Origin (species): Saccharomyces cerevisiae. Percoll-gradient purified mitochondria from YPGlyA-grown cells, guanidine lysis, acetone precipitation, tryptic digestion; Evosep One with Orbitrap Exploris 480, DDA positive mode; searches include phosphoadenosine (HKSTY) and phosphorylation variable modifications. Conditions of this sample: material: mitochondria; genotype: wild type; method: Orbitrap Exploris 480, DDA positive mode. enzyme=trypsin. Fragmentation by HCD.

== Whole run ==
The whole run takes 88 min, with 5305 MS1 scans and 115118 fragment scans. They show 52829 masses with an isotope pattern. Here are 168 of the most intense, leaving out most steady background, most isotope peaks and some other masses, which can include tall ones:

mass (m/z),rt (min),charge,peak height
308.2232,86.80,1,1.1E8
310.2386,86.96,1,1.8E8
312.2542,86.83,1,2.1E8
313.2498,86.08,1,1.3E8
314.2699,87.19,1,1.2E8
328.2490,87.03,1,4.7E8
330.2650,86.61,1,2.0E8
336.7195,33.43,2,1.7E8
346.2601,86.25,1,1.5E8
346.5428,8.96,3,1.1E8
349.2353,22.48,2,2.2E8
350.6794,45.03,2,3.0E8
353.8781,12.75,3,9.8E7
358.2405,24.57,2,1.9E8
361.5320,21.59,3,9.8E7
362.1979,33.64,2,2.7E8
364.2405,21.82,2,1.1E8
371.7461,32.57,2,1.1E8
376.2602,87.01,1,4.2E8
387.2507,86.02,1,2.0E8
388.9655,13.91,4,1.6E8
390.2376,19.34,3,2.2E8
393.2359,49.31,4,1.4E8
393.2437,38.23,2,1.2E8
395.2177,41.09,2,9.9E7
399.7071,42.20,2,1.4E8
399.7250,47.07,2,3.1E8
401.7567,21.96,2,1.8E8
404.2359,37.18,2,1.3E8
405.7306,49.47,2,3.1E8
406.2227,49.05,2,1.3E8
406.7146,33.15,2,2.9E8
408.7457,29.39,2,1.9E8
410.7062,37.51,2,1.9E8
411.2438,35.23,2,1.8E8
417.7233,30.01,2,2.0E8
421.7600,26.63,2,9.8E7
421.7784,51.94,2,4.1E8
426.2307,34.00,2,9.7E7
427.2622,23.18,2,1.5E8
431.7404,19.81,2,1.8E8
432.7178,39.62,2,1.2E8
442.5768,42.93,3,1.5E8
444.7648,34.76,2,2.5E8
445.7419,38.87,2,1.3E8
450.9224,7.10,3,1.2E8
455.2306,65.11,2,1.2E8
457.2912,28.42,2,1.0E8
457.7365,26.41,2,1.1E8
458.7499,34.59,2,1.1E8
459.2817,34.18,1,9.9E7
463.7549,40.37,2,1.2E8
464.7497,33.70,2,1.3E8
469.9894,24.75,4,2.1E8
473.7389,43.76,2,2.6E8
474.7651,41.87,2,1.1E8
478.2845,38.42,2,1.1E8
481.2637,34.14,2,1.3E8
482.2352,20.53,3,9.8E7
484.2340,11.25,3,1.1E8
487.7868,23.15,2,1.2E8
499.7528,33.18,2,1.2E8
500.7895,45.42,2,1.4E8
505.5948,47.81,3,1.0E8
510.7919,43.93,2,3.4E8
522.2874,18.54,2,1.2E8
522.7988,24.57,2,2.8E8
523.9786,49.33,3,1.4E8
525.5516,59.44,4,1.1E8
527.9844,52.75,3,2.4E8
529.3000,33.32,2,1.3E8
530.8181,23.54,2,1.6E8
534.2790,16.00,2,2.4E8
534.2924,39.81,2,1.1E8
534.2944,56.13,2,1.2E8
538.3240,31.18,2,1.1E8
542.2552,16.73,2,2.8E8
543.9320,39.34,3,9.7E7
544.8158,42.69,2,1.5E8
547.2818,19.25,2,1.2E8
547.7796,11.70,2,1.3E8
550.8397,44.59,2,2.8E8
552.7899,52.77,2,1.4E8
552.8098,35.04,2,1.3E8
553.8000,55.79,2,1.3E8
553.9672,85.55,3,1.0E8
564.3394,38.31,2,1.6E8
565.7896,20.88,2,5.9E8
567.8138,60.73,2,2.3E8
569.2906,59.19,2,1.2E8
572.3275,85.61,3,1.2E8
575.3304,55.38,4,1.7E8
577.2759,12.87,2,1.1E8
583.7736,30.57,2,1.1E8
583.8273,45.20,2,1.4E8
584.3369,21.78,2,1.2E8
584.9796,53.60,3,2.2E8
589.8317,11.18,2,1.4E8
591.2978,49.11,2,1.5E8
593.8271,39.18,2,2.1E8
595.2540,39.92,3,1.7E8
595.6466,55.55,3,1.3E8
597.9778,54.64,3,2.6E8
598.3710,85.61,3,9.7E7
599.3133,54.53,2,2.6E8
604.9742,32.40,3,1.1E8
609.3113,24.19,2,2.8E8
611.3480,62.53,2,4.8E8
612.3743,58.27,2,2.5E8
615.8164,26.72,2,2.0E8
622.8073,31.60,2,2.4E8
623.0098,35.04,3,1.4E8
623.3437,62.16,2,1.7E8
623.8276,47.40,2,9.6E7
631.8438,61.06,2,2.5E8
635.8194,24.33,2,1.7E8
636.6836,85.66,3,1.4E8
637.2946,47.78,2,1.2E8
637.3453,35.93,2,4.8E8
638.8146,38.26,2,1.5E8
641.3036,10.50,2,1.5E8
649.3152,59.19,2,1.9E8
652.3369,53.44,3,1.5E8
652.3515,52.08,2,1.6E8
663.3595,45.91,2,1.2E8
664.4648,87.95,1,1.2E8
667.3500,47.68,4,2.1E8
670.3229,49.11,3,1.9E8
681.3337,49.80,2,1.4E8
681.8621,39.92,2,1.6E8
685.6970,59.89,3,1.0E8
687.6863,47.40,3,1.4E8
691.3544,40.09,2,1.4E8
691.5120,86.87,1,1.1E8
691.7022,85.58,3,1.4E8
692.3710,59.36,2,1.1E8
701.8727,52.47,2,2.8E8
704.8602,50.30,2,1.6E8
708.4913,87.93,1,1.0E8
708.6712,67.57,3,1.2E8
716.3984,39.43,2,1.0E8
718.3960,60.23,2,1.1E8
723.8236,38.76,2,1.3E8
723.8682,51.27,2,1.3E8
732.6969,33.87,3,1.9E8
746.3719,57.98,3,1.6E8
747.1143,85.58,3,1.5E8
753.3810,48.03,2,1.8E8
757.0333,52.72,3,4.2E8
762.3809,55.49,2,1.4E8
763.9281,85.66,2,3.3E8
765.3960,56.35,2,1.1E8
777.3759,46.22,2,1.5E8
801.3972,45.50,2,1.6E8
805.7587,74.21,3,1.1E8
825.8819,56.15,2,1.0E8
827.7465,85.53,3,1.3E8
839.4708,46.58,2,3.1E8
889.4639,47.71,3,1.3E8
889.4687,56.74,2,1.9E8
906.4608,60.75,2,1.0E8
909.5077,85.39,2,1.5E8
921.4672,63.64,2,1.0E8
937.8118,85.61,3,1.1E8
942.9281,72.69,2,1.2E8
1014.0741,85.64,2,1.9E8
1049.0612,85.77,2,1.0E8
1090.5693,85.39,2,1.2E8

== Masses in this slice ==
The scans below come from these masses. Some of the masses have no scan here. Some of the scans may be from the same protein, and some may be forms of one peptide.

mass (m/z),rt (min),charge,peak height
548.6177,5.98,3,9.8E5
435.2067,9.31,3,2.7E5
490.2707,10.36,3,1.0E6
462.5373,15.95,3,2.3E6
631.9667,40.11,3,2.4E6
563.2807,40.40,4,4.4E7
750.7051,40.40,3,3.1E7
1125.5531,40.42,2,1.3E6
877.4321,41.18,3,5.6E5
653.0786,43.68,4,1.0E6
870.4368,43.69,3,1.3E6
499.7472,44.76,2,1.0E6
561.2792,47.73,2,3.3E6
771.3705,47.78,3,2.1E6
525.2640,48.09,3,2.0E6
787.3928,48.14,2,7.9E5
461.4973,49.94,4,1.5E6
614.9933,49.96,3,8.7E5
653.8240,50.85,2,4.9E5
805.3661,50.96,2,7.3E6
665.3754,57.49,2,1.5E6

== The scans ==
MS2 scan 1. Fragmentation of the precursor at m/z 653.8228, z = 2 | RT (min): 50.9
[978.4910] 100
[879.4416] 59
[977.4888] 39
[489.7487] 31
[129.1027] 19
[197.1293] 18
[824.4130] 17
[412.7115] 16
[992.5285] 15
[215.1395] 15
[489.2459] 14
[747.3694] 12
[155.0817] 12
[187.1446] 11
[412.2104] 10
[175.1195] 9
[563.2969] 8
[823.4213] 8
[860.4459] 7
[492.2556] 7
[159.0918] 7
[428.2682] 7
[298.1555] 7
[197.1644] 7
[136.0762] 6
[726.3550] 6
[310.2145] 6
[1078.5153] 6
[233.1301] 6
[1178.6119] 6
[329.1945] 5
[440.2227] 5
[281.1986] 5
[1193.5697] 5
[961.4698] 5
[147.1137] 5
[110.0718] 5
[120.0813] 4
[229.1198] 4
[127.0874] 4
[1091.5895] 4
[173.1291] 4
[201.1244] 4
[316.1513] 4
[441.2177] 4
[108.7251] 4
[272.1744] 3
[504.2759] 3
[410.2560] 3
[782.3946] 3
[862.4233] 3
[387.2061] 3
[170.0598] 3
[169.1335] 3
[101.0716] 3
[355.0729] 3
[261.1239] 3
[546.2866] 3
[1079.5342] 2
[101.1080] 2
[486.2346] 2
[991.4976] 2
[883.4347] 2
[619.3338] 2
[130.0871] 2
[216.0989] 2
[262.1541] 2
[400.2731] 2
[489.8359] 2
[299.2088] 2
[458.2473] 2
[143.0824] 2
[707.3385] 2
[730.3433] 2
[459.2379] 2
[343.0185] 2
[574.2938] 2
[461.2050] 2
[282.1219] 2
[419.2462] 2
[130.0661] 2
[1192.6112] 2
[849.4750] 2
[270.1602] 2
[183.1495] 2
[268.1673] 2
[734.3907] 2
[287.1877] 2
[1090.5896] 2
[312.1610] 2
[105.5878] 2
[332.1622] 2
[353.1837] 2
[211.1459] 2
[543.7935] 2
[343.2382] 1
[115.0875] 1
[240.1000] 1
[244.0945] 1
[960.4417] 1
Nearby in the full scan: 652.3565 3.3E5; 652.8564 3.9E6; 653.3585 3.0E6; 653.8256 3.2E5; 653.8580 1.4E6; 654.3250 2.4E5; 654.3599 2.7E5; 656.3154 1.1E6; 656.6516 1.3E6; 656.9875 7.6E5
Candidate peptides:
1) LDSMINELESR (fairly high)
Fragment matches:
y6	747.3694
y1	175.1195
y7	860.4459
y9	1078.5153
y10	1193.5697
b2	229.1198
a2	201.1244
b3	316.1513
y4	504.2759
y8	991.4976
y2	262.1541
y6-17	730.3433

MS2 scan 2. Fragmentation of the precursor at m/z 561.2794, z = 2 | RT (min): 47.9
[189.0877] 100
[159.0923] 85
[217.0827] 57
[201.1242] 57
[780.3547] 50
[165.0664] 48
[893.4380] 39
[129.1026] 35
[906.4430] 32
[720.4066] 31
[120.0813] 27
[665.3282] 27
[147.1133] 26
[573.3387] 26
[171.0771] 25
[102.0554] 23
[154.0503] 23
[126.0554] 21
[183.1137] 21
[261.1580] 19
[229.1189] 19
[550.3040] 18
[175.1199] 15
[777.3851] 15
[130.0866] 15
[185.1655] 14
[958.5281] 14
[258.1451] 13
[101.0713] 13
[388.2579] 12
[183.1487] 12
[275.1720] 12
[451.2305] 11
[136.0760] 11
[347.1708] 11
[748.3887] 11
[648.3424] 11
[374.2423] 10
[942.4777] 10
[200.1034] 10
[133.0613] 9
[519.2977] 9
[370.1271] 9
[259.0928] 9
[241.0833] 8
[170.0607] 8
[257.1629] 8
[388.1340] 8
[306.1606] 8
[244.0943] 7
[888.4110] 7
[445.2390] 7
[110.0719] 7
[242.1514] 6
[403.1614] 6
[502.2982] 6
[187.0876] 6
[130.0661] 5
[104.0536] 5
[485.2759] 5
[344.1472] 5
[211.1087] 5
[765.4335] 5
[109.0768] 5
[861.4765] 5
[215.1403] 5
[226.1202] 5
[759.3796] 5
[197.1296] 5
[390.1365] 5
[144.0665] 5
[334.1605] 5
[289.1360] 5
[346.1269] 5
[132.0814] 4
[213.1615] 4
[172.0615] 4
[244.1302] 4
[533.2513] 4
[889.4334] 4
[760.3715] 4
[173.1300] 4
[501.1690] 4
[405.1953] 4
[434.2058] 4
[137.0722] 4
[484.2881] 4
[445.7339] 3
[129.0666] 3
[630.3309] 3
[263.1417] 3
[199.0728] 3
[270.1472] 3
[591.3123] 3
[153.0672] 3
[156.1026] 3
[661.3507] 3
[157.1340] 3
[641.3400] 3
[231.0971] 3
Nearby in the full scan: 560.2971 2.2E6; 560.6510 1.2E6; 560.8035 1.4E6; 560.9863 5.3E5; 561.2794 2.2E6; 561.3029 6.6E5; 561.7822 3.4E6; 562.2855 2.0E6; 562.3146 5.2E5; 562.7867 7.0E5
Candidate peptides:
1) EVIDDVFER (high)
Fragment matches:
a2	201.1242
y6	780.3547
y7	893.4380
imm F	120.0813
y5	665.3282
a1	102.0554
b2	229.1189
y4	550.3040
y1	175.1199
y3	451.2305
int(IDD)	344.1472
b2-18	211.1087
y3-17	434.2058

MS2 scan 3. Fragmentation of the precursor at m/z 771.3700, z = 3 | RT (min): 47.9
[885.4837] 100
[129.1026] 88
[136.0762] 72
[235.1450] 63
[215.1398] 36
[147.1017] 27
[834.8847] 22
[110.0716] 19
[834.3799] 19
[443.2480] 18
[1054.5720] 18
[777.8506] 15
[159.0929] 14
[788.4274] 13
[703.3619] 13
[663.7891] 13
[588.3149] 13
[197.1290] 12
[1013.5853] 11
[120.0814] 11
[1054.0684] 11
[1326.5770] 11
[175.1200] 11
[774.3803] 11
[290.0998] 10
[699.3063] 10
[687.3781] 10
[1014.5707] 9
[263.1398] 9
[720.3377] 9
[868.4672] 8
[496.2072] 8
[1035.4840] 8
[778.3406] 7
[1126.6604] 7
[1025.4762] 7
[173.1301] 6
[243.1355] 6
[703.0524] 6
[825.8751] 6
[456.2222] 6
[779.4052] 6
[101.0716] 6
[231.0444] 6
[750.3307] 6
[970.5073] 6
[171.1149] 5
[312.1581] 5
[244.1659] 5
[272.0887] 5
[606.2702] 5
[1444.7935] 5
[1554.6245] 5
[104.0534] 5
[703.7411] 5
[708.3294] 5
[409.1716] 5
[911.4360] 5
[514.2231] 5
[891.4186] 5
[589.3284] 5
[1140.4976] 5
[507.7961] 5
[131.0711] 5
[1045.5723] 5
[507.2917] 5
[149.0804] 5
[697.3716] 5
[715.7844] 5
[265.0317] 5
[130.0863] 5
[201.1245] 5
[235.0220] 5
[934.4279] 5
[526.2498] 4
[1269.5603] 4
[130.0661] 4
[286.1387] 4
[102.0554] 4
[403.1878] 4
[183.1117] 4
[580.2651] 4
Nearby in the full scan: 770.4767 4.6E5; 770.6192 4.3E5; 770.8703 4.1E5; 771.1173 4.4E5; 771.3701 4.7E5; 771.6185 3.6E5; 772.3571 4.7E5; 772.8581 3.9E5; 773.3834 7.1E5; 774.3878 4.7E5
Candidate peptides:
1) ELSDSIIDLGEDNHASENTPR (fairly high)
Fragment matches:
a2	215.1398
y15^2+i	834.8847
imm H	110.0716
y15^2	834.3799
y14^2	777.8506
y12^2	663.7891
y12	1326.5770
y1	175.1200
y7	774.3803
int(SDS)	290.0998
y13^2	720.3377
y19^2	1035.4840
y9	1025.4762
b2	243.1355
y15-17^2	825.8751
y8^2	456.2222
b3-18	312.1581
int(SDS-18)	272.0887
y8	911.4360
b5-18	514.2231
y10	1140.4976
y17^2	934.4279
y11	1269.5603
a1	102.0554
int(LSDS)	403.1878

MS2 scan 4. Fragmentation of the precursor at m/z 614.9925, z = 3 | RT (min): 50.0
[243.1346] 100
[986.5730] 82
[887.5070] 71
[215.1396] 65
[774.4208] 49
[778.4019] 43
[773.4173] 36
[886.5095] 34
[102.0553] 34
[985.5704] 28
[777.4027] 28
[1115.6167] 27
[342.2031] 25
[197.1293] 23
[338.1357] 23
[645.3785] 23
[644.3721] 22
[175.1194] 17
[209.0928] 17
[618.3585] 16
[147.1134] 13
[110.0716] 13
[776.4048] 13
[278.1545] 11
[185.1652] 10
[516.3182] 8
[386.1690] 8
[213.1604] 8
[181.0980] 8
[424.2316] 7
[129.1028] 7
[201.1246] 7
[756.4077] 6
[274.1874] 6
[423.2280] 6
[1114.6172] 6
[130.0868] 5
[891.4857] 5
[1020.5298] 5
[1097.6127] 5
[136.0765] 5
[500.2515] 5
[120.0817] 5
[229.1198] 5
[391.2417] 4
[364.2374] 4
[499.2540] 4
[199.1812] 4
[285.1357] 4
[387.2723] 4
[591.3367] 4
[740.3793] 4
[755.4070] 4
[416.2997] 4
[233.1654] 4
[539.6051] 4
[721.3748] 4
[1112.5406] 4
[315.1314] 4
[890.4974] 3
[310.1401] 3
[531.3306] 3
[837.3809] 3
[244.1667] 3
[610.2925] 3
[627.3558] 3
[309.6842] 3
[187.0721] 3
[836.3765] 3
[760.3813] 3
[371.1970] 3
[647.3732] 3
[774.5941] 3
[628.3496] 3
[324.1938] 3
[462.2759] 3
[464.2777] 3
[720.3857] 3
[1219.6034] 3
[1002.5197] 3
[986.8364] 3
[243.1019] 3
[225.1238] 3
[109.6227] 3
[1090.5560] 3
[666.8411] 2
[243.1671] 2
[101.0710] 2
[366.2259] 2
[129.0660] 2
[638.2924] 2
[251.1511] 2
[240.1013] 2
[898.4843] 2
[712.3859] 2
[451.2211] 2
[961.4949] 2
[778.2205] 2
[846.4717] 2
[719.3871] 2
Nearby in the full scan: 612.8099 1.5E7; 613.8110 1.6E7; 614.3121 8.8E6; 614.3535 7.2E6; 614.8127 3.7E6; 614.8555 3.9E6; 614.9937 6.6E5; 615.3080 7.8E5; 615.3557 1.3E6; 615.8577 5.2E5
Candidate peptides:
1) ILHFLEEDDISDKIR (fairly high)
Fragment matches:
b13^2	778.4019
imm E	102.0553
y1	175.1194
y5	618.3585
imm H	110.0716
imm F	120.0817
b3	364.2374
b8^2	499.2540
a2	199.1812
y12^2	740.3793
y3	416.2997
y13^3	539.6051
b9	1112.5406
y4	531.3306
y10^2	610.2925
y5^2	309.6842
y10	1219.6034
y9	1090.5560
y11^2	666.8411
y6^2	366.2259
y8	961.4949
y7	846.4717

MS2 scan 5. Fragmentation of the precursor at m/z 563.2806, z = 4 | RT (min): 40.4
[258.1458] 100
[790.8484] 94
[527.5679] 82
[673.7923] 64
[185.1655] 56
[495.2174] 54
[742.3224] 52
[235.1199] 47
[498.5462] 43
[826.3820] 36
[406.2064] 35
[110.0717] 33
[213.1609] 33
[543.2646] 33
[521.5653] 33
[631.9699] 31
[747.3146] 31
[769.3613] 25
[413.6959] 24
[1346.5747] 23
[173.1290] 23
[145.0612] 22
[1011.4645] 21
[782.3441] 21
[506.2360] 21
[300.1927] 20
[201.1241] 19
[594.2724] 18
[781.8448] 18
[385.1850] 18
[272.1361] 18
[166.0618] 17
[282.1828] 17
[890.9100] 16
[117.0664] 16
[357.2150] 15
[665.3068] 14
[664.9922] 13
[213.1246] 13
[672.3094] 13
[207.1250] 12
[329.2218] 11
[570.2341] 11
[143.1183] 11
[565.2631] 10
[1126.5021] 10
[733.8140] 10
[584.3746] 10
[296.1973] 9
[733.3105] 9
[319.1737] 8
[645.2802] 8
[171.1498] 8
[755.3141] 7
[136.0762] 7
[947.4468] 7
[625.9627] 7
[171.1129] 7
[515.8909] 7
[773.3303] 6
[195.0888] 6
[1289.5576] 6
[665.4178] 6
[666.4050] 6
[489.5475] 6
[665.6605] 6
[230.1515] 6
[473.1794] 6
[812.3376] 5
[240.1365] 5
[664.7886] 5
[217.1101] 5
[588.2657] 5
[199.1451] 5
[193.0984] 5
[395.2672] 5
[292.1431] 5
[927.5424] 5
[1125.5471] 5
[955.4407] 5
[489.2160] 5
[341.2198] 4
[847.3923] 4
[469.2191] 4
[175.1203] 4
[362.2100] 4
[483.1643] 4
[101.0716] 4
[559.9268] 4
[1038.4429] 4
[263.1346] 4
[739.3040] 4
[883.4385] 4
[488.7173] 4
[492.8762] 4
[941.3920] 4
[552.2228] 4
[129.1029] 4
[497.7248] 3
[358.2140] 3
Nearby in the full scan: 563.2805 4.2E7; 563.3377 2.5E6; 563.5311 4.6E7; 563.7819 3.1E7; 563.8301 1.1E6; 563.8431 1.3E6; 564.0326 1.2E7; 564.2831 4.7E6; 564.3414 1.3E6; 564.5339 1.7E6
Candidate peptides:
1) SGLVLSLPHGYDGQGPEHSSGR (high)
Fragment matches:
b3	258.1458
y15^2	790.8484
y15^3	527.5679
y13^2	673.7923
int(LV-28)	185.1655
y14^3	495.2174
y14^2	742.3224
int(PH)	235.1199
y8	826.3820
y4	406.2064
imm H	110.0717
int(LV)	213.1609
y5	543.2646
y18^3	631.9699
y7	769.3613
y8^2	413.6959
y13	1346.5747
int(LS-28)	173.1290
b2	145.0612
y10	1011.4645
y15-18^2+i	782.3441
y10^2	506.2360
int(VLS)	300.1927
int(LS)	201.1241
y17^3	594.2724
y15-18^2	781.8448
y7^2	385.1850
y5^2	272.1361
int(VLS-18)	282.1828
y17^2	890.9100
a2	117.0664
b4	357.2150
y19^3	664.9922
y6	672.3094
int(PH-28)	207.1250
a4	329.2218
int(PHGYD)	570.2341
int(GL-28)	143.1183
y16^3	565.2631
y11	1126.5021
y14-17^2	733.8140
y14-18^2	733.3105
y3	319.1737
y12^2	645.2802
imm Y	136.0762
y18^2	947.4468
int(GL)	171.1129
int(HG)	195.0888
y12	1289.5576
a3	230.1515
int(HGYD)	473.1794
b3-18	240.1365
y13-18^2	664.7886
int(PHG)	292.1431
prec^2	1125.5471
y16^2	847.3923
y1	175.1203
imm Q	101.0716
y5-18^2	263.1346
y10-17^2	497.7248

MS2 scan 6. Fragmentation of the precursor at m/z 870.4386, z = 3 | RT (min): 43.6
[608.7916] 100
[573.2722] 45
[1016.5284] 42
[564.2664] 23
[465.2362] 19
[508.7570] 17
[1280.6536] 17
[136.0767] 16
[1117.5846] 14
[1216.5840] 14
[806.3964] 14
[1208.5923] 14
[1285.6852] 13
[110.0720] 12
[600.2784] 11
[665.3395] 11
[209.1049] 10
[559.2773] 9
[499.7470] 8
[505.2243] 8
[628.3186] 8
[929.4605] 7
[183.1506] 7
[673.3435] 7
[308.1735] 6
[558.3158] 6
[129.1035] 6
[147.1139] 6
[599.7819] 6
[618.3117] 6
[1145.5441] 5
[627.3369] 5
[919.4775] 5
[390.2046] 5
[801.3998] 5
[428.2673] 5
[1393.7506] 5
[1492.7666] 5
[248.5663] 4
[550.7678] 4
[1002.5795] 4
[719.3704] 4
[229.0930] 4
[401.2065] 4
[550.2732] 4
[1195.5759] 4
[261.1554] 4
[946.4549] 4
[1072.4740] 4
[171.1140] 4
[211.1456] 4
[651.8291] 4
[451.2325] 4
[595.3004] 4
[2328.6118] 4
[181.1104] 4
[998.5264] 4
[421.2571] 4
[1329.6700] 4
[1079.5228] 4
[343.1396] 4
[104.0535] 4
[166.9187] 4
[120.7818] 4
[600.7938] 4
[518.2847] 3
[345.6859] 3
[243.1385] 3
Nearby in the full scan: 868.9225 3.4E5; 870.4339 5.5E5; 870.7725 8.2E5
Candidate peptides:
1) HAVLHDQQSEAIYTPLSTLN[Deamidated]NEK (fairly high)
Fragment matches:
b11^2	608.7916
b10^2	573.2722
y9	1016.5284
b10-18^2	564.2664
b8^2	465.2362
b9^2	508.7570
y11	1280.6536
imm Y	136.0767
y10	1117.5846
b11	1216.5840
y7	806.3964
imm H	110.0720
b11-17^2	600.2784
b12^2	665.3395
b2	209.1049
b9-18^2	499.7470
y4	505.2243
b8	929.4605
int(PL-28)	183.1506
b6	673.3435
b3	308.1735
b5	558.3158
y1-18	129.1035
y1	147.1139
b11-18^2	599.7819
y5	618.3117
b10	1145.5441
int(PLSTLN[Deamidated])	627.3369
y8	919.4775
y3	390.2046
b7	801.3998
y12	1393.7506
y10-17^2	550.7678
y6	719.3704
b7^2	401.2065
int(AV)	171.1140
int(PL)	211.1456
y8-18^2	451.2325
a2	181.1104
y9-18	998.5264
b4	421.2571
b12	1329.6700

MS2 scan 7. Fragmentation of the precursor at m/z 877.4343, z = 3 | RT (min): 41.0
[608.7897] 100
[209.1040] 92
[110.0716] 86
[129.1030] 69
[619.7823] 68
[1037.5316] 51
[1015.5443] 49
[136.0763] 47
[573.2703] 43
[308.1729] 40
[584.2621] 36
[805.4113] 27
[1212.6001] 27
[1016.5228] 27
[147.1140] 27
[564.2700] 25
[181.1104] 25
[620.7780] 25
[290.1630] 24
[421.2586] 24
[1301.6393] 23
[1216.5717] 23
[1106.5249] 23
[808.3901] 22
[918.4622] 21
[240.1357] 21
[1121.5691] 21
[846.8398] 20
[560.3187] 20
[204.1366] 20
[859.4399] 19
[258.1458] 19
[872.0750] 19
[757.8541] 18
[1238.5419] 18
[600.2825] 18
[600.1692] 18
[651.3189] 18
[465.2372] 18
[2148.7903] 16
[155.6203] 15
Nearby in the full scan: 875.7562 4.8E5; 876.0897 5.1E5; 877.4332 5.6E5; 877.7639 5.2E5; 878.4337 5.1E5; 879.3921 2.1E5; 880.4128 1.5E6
Candidate peptides: no confident match

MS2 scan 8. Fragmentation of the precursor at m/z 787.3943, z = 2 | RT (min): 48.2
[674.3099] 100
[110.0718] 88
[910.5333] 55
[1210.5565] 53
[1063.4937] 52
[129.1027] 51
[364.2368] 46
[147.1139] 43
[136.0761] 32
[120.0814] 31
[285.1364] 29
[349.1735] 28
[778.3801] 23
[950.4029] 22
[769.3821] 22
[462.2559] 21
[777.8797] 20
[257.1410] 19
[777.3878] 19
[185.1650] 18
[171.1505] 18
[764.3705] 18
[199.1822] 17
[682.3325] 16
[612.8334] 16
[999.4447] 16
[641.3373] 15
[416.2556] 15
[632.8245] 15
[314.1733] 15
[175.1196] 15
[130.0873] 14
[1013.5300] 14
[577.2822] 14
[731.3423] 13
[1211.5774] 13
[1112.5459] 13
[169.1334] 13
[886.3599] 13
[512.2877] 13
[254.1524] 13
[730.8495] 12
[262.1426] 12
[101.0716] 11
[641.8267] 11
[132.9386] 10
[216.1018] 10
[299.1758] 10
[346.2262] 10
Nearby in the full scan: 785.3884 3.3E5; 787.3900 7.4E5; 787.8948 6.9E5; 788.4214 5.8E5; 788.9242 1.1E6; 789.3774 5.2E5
Against scan 4, the neutral mass is about 269.18 Da lighter. Recurring here: scan 4's b3 and b9. Moved by the same mass: that scan's y3 to 147.1139 (y1 here), y4 to 262.1426 (y2 here), y5 to 349.1735 (y3 here), y7 to 577.2822 (y5 here), y10 to 950.4029 (y8 here).
Candidate peptides:
1) ILHFLEEDDISDK (high)
Fragment matches:
y11^2	674.3099
imm H	110.0718
y10	1210.5565
y9	1063.4937
y1-18	129.1027
b3	364.2368
y1	147.1139
imm F	120.0814
int(HF)	285.1364
y3	349.1735
prec-18^2	778.3801
y8	950.4029
y4	462.2559
int(HF-28)	257.1410
a2	199.1822
y1-17	130.0873
y5	577.2822
b9	1112.5459
y12^2	730.8495
y2	262.1426
b3-18	346.2262

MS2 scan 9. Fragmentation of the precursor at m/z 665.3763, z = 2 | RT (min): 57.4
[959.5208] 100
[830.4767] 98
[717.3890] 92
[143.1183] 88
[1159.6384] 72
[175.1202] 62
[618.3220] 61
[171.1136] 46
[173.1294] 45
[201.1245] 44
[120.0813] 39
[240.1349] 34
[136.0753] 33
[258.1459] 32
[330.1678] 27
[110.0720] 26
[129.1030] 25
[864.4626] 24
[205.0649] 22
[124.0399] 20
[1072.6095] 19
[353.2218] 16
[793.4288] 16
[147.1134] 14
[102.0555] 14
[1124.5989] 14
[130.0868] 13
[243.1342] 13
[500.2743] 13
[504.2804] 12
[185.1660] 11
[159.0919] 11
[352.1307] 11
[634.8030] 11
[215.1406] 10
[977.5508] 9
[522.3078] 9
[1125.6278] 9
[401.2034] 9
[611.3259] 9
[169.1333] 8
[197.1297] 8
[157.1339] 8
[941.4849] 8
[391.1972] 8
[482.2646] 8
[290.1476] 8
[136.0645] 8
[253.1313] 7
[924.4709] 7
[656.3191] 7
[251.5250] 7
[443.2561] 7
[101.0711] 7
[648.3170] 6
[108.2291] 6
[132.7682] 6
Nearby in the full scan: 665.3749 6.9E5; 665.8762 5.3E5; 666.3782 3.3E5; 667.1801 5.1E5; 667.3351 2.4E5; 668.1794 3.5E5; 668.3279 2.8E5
Candidate peptides:
1) AVSLEIVNITDR (high)
Fragment matches:
y8	959.5208
y7	830.4767
y6	717.3890
a2	143.1183
y10	1159.6384
y1	175.1202
y5	618.3220
b2	171.1136
int(SL-28)	173.1294
int(SL)	201.1245
b3-18	240.1349
b3	258.1459
int(SLE)	330.1678
y9	1072.6095
b4-18	353.2218
imm E	102.0555
int(LE)	243.1342
b5	500.2743
y4	504.2804
int(IT)	215.1406
int(IT-18)	197.1297
y3	391.1972
b5-18	482.2646
y2	290.1476
int(SLEI)	443.2561

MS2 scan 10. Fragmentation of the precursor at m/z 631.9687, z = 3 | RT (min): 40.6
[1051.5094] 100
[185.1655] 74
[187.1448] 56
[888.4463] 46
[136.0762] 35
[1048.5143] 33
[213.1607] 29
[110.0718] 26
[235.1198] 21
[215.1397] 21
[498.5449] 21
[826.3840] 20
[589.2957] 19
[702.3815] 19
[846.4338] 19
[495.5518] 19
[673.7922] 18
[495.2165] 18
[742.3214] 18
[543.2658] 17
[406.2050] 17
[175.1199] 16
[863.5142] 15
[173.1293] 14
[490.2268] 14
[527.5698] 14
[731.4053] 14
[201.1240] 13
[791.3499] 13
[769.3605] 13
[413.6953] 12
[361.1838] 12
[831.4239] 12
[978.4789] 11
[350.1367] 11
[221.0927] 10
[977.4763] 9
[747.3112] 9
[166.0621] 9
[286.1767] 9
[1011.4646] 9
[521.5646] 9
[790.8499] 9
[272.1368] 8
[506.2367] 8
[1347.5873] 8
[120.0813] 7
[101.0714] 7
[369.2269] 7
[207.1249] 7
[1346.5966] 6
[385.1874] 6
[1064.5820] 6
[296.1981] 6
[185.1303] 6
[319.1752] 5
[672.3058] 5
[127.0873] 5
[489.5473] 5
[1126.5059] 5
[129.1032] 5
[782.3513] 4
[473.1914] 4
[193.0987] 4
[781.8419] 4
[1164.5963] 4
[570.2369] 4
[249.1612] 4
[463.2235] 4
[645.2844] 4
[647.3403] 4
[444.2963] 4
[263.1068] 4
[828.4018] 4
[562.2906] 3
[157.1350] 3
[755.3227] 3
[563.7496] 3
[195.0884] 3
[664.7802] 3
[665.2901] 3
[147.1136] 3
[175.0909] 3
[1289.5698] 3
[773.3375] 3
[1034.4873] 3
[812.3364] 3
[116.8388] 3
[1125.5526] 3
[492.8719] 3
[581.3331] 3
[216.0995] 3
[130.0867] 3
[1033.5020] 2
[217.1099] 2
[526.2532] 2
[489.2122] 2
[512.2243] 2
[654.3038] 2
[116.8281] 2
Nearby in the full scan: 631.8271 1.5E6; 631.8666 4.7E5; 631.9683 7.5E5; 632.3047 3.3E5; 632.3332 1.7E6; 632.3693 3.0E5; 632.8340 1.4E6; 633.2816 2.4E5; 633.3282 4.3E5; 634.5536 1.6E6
Compared with scan 5, the neutral mass is about 356.21 Da lighter. Shared peaks include that scan's y10, y10^2, y12, y12^2, y13^2, y14^2, y15^2 and y15^3.
Candidate peptides:
1) LSLPHGYDGQGPEHSSGR (high)
Fragment matches:
imm Y	136.0762
imm H	110.0718
y8	826.3840
y13^2	673.7922
y14^2	742.3214
y5	543.2658
y4	406.2050
y1	175.1199
a2	173.1293
y15^3	527.5698
b2	201.1240
y15^2+i	791.3499
y7	769.3605
y8^2	413.6953
y10	1011.4646
y15^2	790.8499
y5^2	272.1368
y10^2	506.2367
imm Q	101.0714
y7^2	385.1874
b3-18	296.1981
y3	319.1752
y6	672.3058
y15-18^2	781.8419
int(PHGYD)	570.2369
y12^2	645.2844
y11^2	563.7496
y13-18^2	664.7802
y12	1289.5698
b10-17^2	526.2532
y6-18	654.3038

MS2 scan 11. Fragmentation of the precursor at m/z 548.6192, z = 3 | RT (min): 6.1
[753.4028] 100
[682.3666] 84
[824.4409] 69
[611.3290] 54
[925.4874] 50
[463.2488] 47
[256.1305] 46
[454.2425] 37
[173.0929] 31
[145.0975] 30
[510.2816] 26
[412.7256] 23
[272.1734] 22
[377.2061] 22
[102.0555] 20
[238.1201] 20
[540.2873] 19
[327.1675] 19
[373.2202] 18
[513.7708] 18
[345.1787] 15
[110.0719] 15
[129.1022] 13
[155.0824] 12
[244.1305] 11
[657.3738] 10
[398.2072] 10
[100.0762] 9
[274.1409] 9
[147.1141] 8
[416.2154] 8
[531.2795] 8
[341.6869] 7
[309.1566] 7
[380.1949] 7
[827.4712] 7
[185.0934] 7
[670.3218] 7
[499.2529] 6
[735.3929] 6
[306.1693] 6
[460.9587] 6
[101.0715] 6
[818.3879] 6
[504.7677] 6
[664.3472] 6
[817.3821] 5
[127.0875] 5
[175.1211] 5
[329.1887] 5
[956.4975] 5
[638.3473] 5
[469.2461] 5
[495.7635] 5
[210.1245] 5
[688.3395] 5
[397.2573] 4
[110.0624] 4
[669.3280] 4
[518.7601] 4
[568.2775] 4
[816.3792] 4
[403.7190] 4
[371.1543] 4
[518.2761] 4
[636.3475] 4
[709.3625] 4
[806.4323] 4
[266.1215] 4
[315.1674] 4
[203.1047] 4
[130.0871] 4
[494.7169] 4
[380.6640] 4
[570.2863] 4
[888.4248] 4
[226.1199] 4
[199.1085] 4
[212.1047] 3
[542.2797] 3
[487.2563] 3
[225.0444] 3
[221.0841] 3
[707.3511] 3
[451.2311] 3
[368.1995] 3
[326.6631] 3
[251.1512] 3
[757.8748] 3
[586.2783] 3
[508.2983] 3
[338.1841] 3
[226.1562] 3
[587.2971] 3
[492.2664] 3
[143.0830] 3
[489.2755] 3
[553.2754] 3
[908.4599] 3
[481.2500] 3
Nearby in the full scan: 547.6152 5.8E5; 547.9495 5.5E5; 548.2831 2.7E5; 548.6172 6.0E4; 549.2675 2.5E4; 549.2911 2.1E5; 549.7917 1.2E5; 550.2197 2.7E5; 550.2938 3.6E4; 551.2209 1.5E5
Candidate peptides: no confident match

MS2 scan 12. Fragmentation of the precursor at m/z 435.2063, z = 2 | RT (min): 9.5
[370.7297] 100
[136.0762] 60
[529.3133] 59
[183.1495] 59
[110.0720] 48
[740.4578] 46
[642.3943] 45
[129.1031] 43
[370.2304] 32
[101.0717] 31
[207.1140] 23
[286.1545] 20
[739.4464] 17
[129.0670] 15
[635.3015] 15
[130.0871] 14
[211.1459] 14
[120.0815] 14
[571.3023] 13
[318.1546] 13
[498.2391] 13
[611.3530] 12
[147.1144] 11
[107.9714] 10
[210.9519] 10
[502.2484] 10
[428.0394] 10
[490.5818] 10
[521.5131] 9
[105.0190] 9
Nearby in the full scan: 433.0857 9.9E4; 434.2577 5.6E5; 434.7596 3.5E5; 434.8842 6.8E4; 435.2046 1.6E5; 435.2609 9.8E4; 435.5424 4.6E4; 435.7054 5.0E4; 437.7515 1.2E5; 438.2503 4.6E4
Candidate peptides: unassigned

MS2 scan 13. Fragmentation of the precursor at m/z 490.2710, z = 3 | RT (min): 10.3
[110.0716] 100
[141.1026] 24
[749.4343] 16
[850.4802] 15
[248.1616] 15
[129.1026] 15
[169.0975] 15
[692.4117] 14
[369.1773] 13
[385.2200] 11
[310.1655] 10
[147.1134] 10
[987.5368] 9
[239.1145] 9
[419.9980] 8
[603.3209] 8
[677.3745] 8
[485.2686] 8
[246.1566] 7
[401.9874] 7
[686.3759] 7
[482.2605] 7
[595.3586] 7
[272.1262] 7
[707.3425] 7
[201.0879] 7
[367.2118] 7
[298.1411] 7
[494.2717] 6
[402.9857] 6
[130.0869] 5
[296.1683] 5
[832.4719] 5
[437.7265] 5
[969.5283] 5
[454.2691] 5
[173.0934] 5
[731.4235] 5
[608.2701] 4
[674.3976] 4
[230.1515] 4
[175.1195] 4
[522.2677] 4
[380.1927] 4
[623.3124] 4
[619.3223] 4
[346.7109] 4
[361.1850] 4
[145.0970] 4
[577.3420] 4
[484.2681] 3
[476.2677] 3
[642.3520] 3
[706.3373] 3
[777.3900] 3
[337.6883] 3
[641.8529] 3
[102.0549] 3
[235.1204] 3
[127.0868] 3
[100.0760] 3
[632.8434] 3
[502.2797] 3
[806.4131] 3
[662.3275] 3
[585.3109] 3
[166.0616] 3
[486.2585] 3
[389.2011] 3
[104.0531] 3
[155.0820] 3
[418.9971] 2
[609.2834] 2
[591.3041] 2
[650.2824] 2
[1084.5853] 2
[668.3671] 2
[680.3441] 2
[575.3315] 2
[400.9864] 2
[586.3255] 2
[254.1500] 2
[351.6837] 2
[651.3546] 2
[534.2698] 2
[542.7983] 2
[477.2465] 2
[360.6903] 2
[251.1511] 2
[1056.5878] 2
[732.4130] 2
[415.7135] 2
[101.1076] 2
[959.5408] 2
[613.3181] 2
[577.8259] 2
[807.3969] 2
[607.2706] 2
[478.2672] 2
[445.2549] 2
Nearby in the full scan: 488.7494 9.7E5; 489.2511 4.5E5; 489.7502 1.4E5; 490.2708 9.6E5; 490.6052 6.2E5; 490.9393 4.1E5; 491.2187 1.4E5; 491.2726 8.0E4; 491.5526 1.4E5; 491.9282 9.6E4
Candidate peptides:
1) PAEALHTGPPIHTK (high)
Fragment matches:
imm H	110.0716
a2	141.1026
y7	749.4343
y8	850.4802
y2	248.1616
y1-18	129.1026
b2	169.0975
y6	692.4117
b4	369.1773
y3	385.2200
b6^2	310.1655
y1	147.1134
y9	987.5368
int(HT)	239.1145
y13-18^2	677.3745
y9-18^2	485.2686
y13^2	686.3759
b5	482.2605
y5	595.3586
int(AEA)	272.1262
int(AE)	201.0879
y3-18	367.2118
b3	298.1411
y9^2	494.2717
y1-17	130.0869
y8-18	832.4719
b9^2	437.7265
y9-18	969.5283
a5	454.2691
int(AE-28)	173.0934
y7-18	731.4235
y6-18	674.3976
y2-18	230.1515
b8-18^2	380.1927
b6	619.3223
y6^2	346.7109
y5-18	577.3420
prec-18^3	484.2681
y12-17^2	642.3520
b8	777.3900
y12-18^2	641.8529
imm E	102.0549
int(GP-28)	127.0868
b10^2	486.2585
b8^2	389.2011
int(GP)	155.0820
b11	1084.5853
b7-18^2	351.6837
b11^2	542.7983
b10-18^2	477.2465
b7^2	360.6903
int(LH)	251.1511
a11	1056.5878
y7-17	732.4130
imm K	101.1076
y11-17^2	577.8259
int(PPIH)	445.2549

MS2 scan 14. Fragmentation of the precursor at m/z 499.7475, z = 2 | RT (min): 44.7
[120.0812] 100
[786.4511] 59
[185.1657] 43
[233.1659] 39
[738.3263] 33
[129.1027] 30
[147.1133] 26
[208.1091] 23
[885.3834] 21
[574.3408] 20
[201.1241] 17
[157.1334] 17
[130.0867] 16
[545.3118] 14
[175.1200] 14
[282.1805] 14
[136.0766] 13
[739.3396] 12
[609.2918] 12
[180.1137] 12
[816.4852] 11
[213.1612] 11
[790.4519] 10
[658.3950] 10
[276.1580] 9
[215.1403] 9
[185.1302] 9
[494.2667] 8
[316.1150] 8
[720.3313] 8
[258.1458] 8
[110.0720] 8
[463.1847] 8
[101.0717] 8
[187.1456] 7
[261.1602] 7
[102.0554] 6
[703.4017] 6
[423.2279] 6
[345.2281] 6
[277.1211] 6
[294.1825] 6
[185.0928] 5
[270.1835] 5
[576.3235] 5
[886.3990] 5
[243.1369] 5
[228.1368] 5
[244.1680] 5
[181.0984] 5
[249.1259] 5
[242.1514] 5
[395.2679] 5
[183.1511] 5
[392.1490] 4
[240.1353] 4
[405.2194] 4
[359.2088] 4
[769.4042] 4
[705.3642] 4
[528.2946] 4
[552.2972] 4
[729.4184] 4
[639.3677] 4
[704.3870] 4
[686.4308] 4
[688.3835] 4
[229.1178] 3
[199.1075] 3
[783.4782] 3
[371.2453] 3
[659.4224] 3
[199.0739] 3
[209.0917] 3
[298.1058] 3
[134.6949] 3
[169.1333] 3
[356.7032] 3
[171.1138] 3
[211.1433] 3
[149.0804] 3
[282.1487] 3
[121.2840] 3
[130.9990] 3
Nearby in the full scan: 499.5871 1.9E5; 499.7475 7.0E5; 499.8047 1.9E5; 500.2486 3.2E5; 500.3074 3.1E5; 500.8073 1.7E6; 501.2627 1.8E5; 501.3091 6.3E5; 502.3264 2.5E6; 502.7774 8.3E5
Candidate peptides:
1) LFEDAFEK (high)
Fragment matches:
imm F	120.0812
a2	233.1659
y6	738.3263
y1-18	129.1027
y1	147.1133
y7	885.3834
y1-17	130.0867
y5	609.2918
y2	276.1580
y4	494.2667
int(EDA)	316.1150
y6-18	720.3313
y2-18	258.1458
int(FEDA)	463.1847
b2	261.1602
imm E	102.0554
y3	423.2279
int(FED)	392.1490
y3-18	405.2194
int(EDA-18)	298.1058

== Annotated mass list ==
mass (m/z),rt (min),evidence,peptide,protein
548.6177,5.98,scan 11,unassigned,-
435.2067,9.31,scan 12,unassigned,-
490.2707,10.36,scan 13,PAEALHTGPPIHTK,ATG33
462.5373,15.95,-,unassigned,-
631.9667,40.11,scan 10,LSLPHGYDGQGPEHSSGR,KGD1
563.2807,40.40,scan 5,SGLVLSLPHGYDGQGPEHSSGR,KGD1
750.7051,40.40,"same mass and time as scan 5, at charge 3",SGLVLSLPHGYDGQGPEHSSGR,KGD1
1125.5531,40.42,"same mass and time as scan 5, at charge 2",SGLVLSLPHGYDGQGPEHSSGR,KGD1
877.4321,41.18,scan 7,unassigned,-
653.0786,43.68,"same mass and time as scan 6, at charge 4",HAVLHDQQSEAIYTPLSTLN[Deamidated]NEK,KGD1
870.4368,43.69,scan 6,HAVLHDQQSEAIYTPLSTLN[Deamidated]NEK,KGD1
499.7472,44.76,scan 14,LFEDAFEK,KGD1
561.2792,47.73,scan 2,EVIDDVFER,YDR286C
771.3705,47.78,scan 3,ELSDSIIDLGEDNHASENTPR,ATG33
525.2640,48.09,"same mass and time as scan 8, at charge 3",ILHFLEEDDISDK,YDR286C
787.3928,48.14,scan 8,ILHFLEEDDISDK,YDR286C
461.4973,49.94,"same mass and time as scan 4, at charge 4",ILHFLEEDDISDKIR,YDR286C
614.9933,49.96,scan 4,ILHFLEEDDISDKIR,YDR286C
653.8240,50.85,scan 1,LDSMINELESR,CAF4
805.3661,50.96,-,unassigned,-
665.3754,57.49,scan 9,AVSLEIVNITDR,YDR286C

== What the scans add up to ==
- Scans 2, 4, 8 and 9: 4 peptides of Glutaredoxin-like protein YDR286C (YDR286C, Q05530). These scans cover residues 39-47, 54-65 and 95-109 of its 114 residues.
- Scans 3 and 13: 2 peptides of Autophagy-related protein 33 (ATG33, Q06485). These scans cover residues 125-145 and 157-170 of its 197 residues.
- Scans 5, 6, 10 and 14: 4 peptides of 2-oxoglutarate dehydrogenase, mitochondrial (KGD1, P20967). These scans cover residues 560-567, 682-704 and 767-788 of its 1014 residues.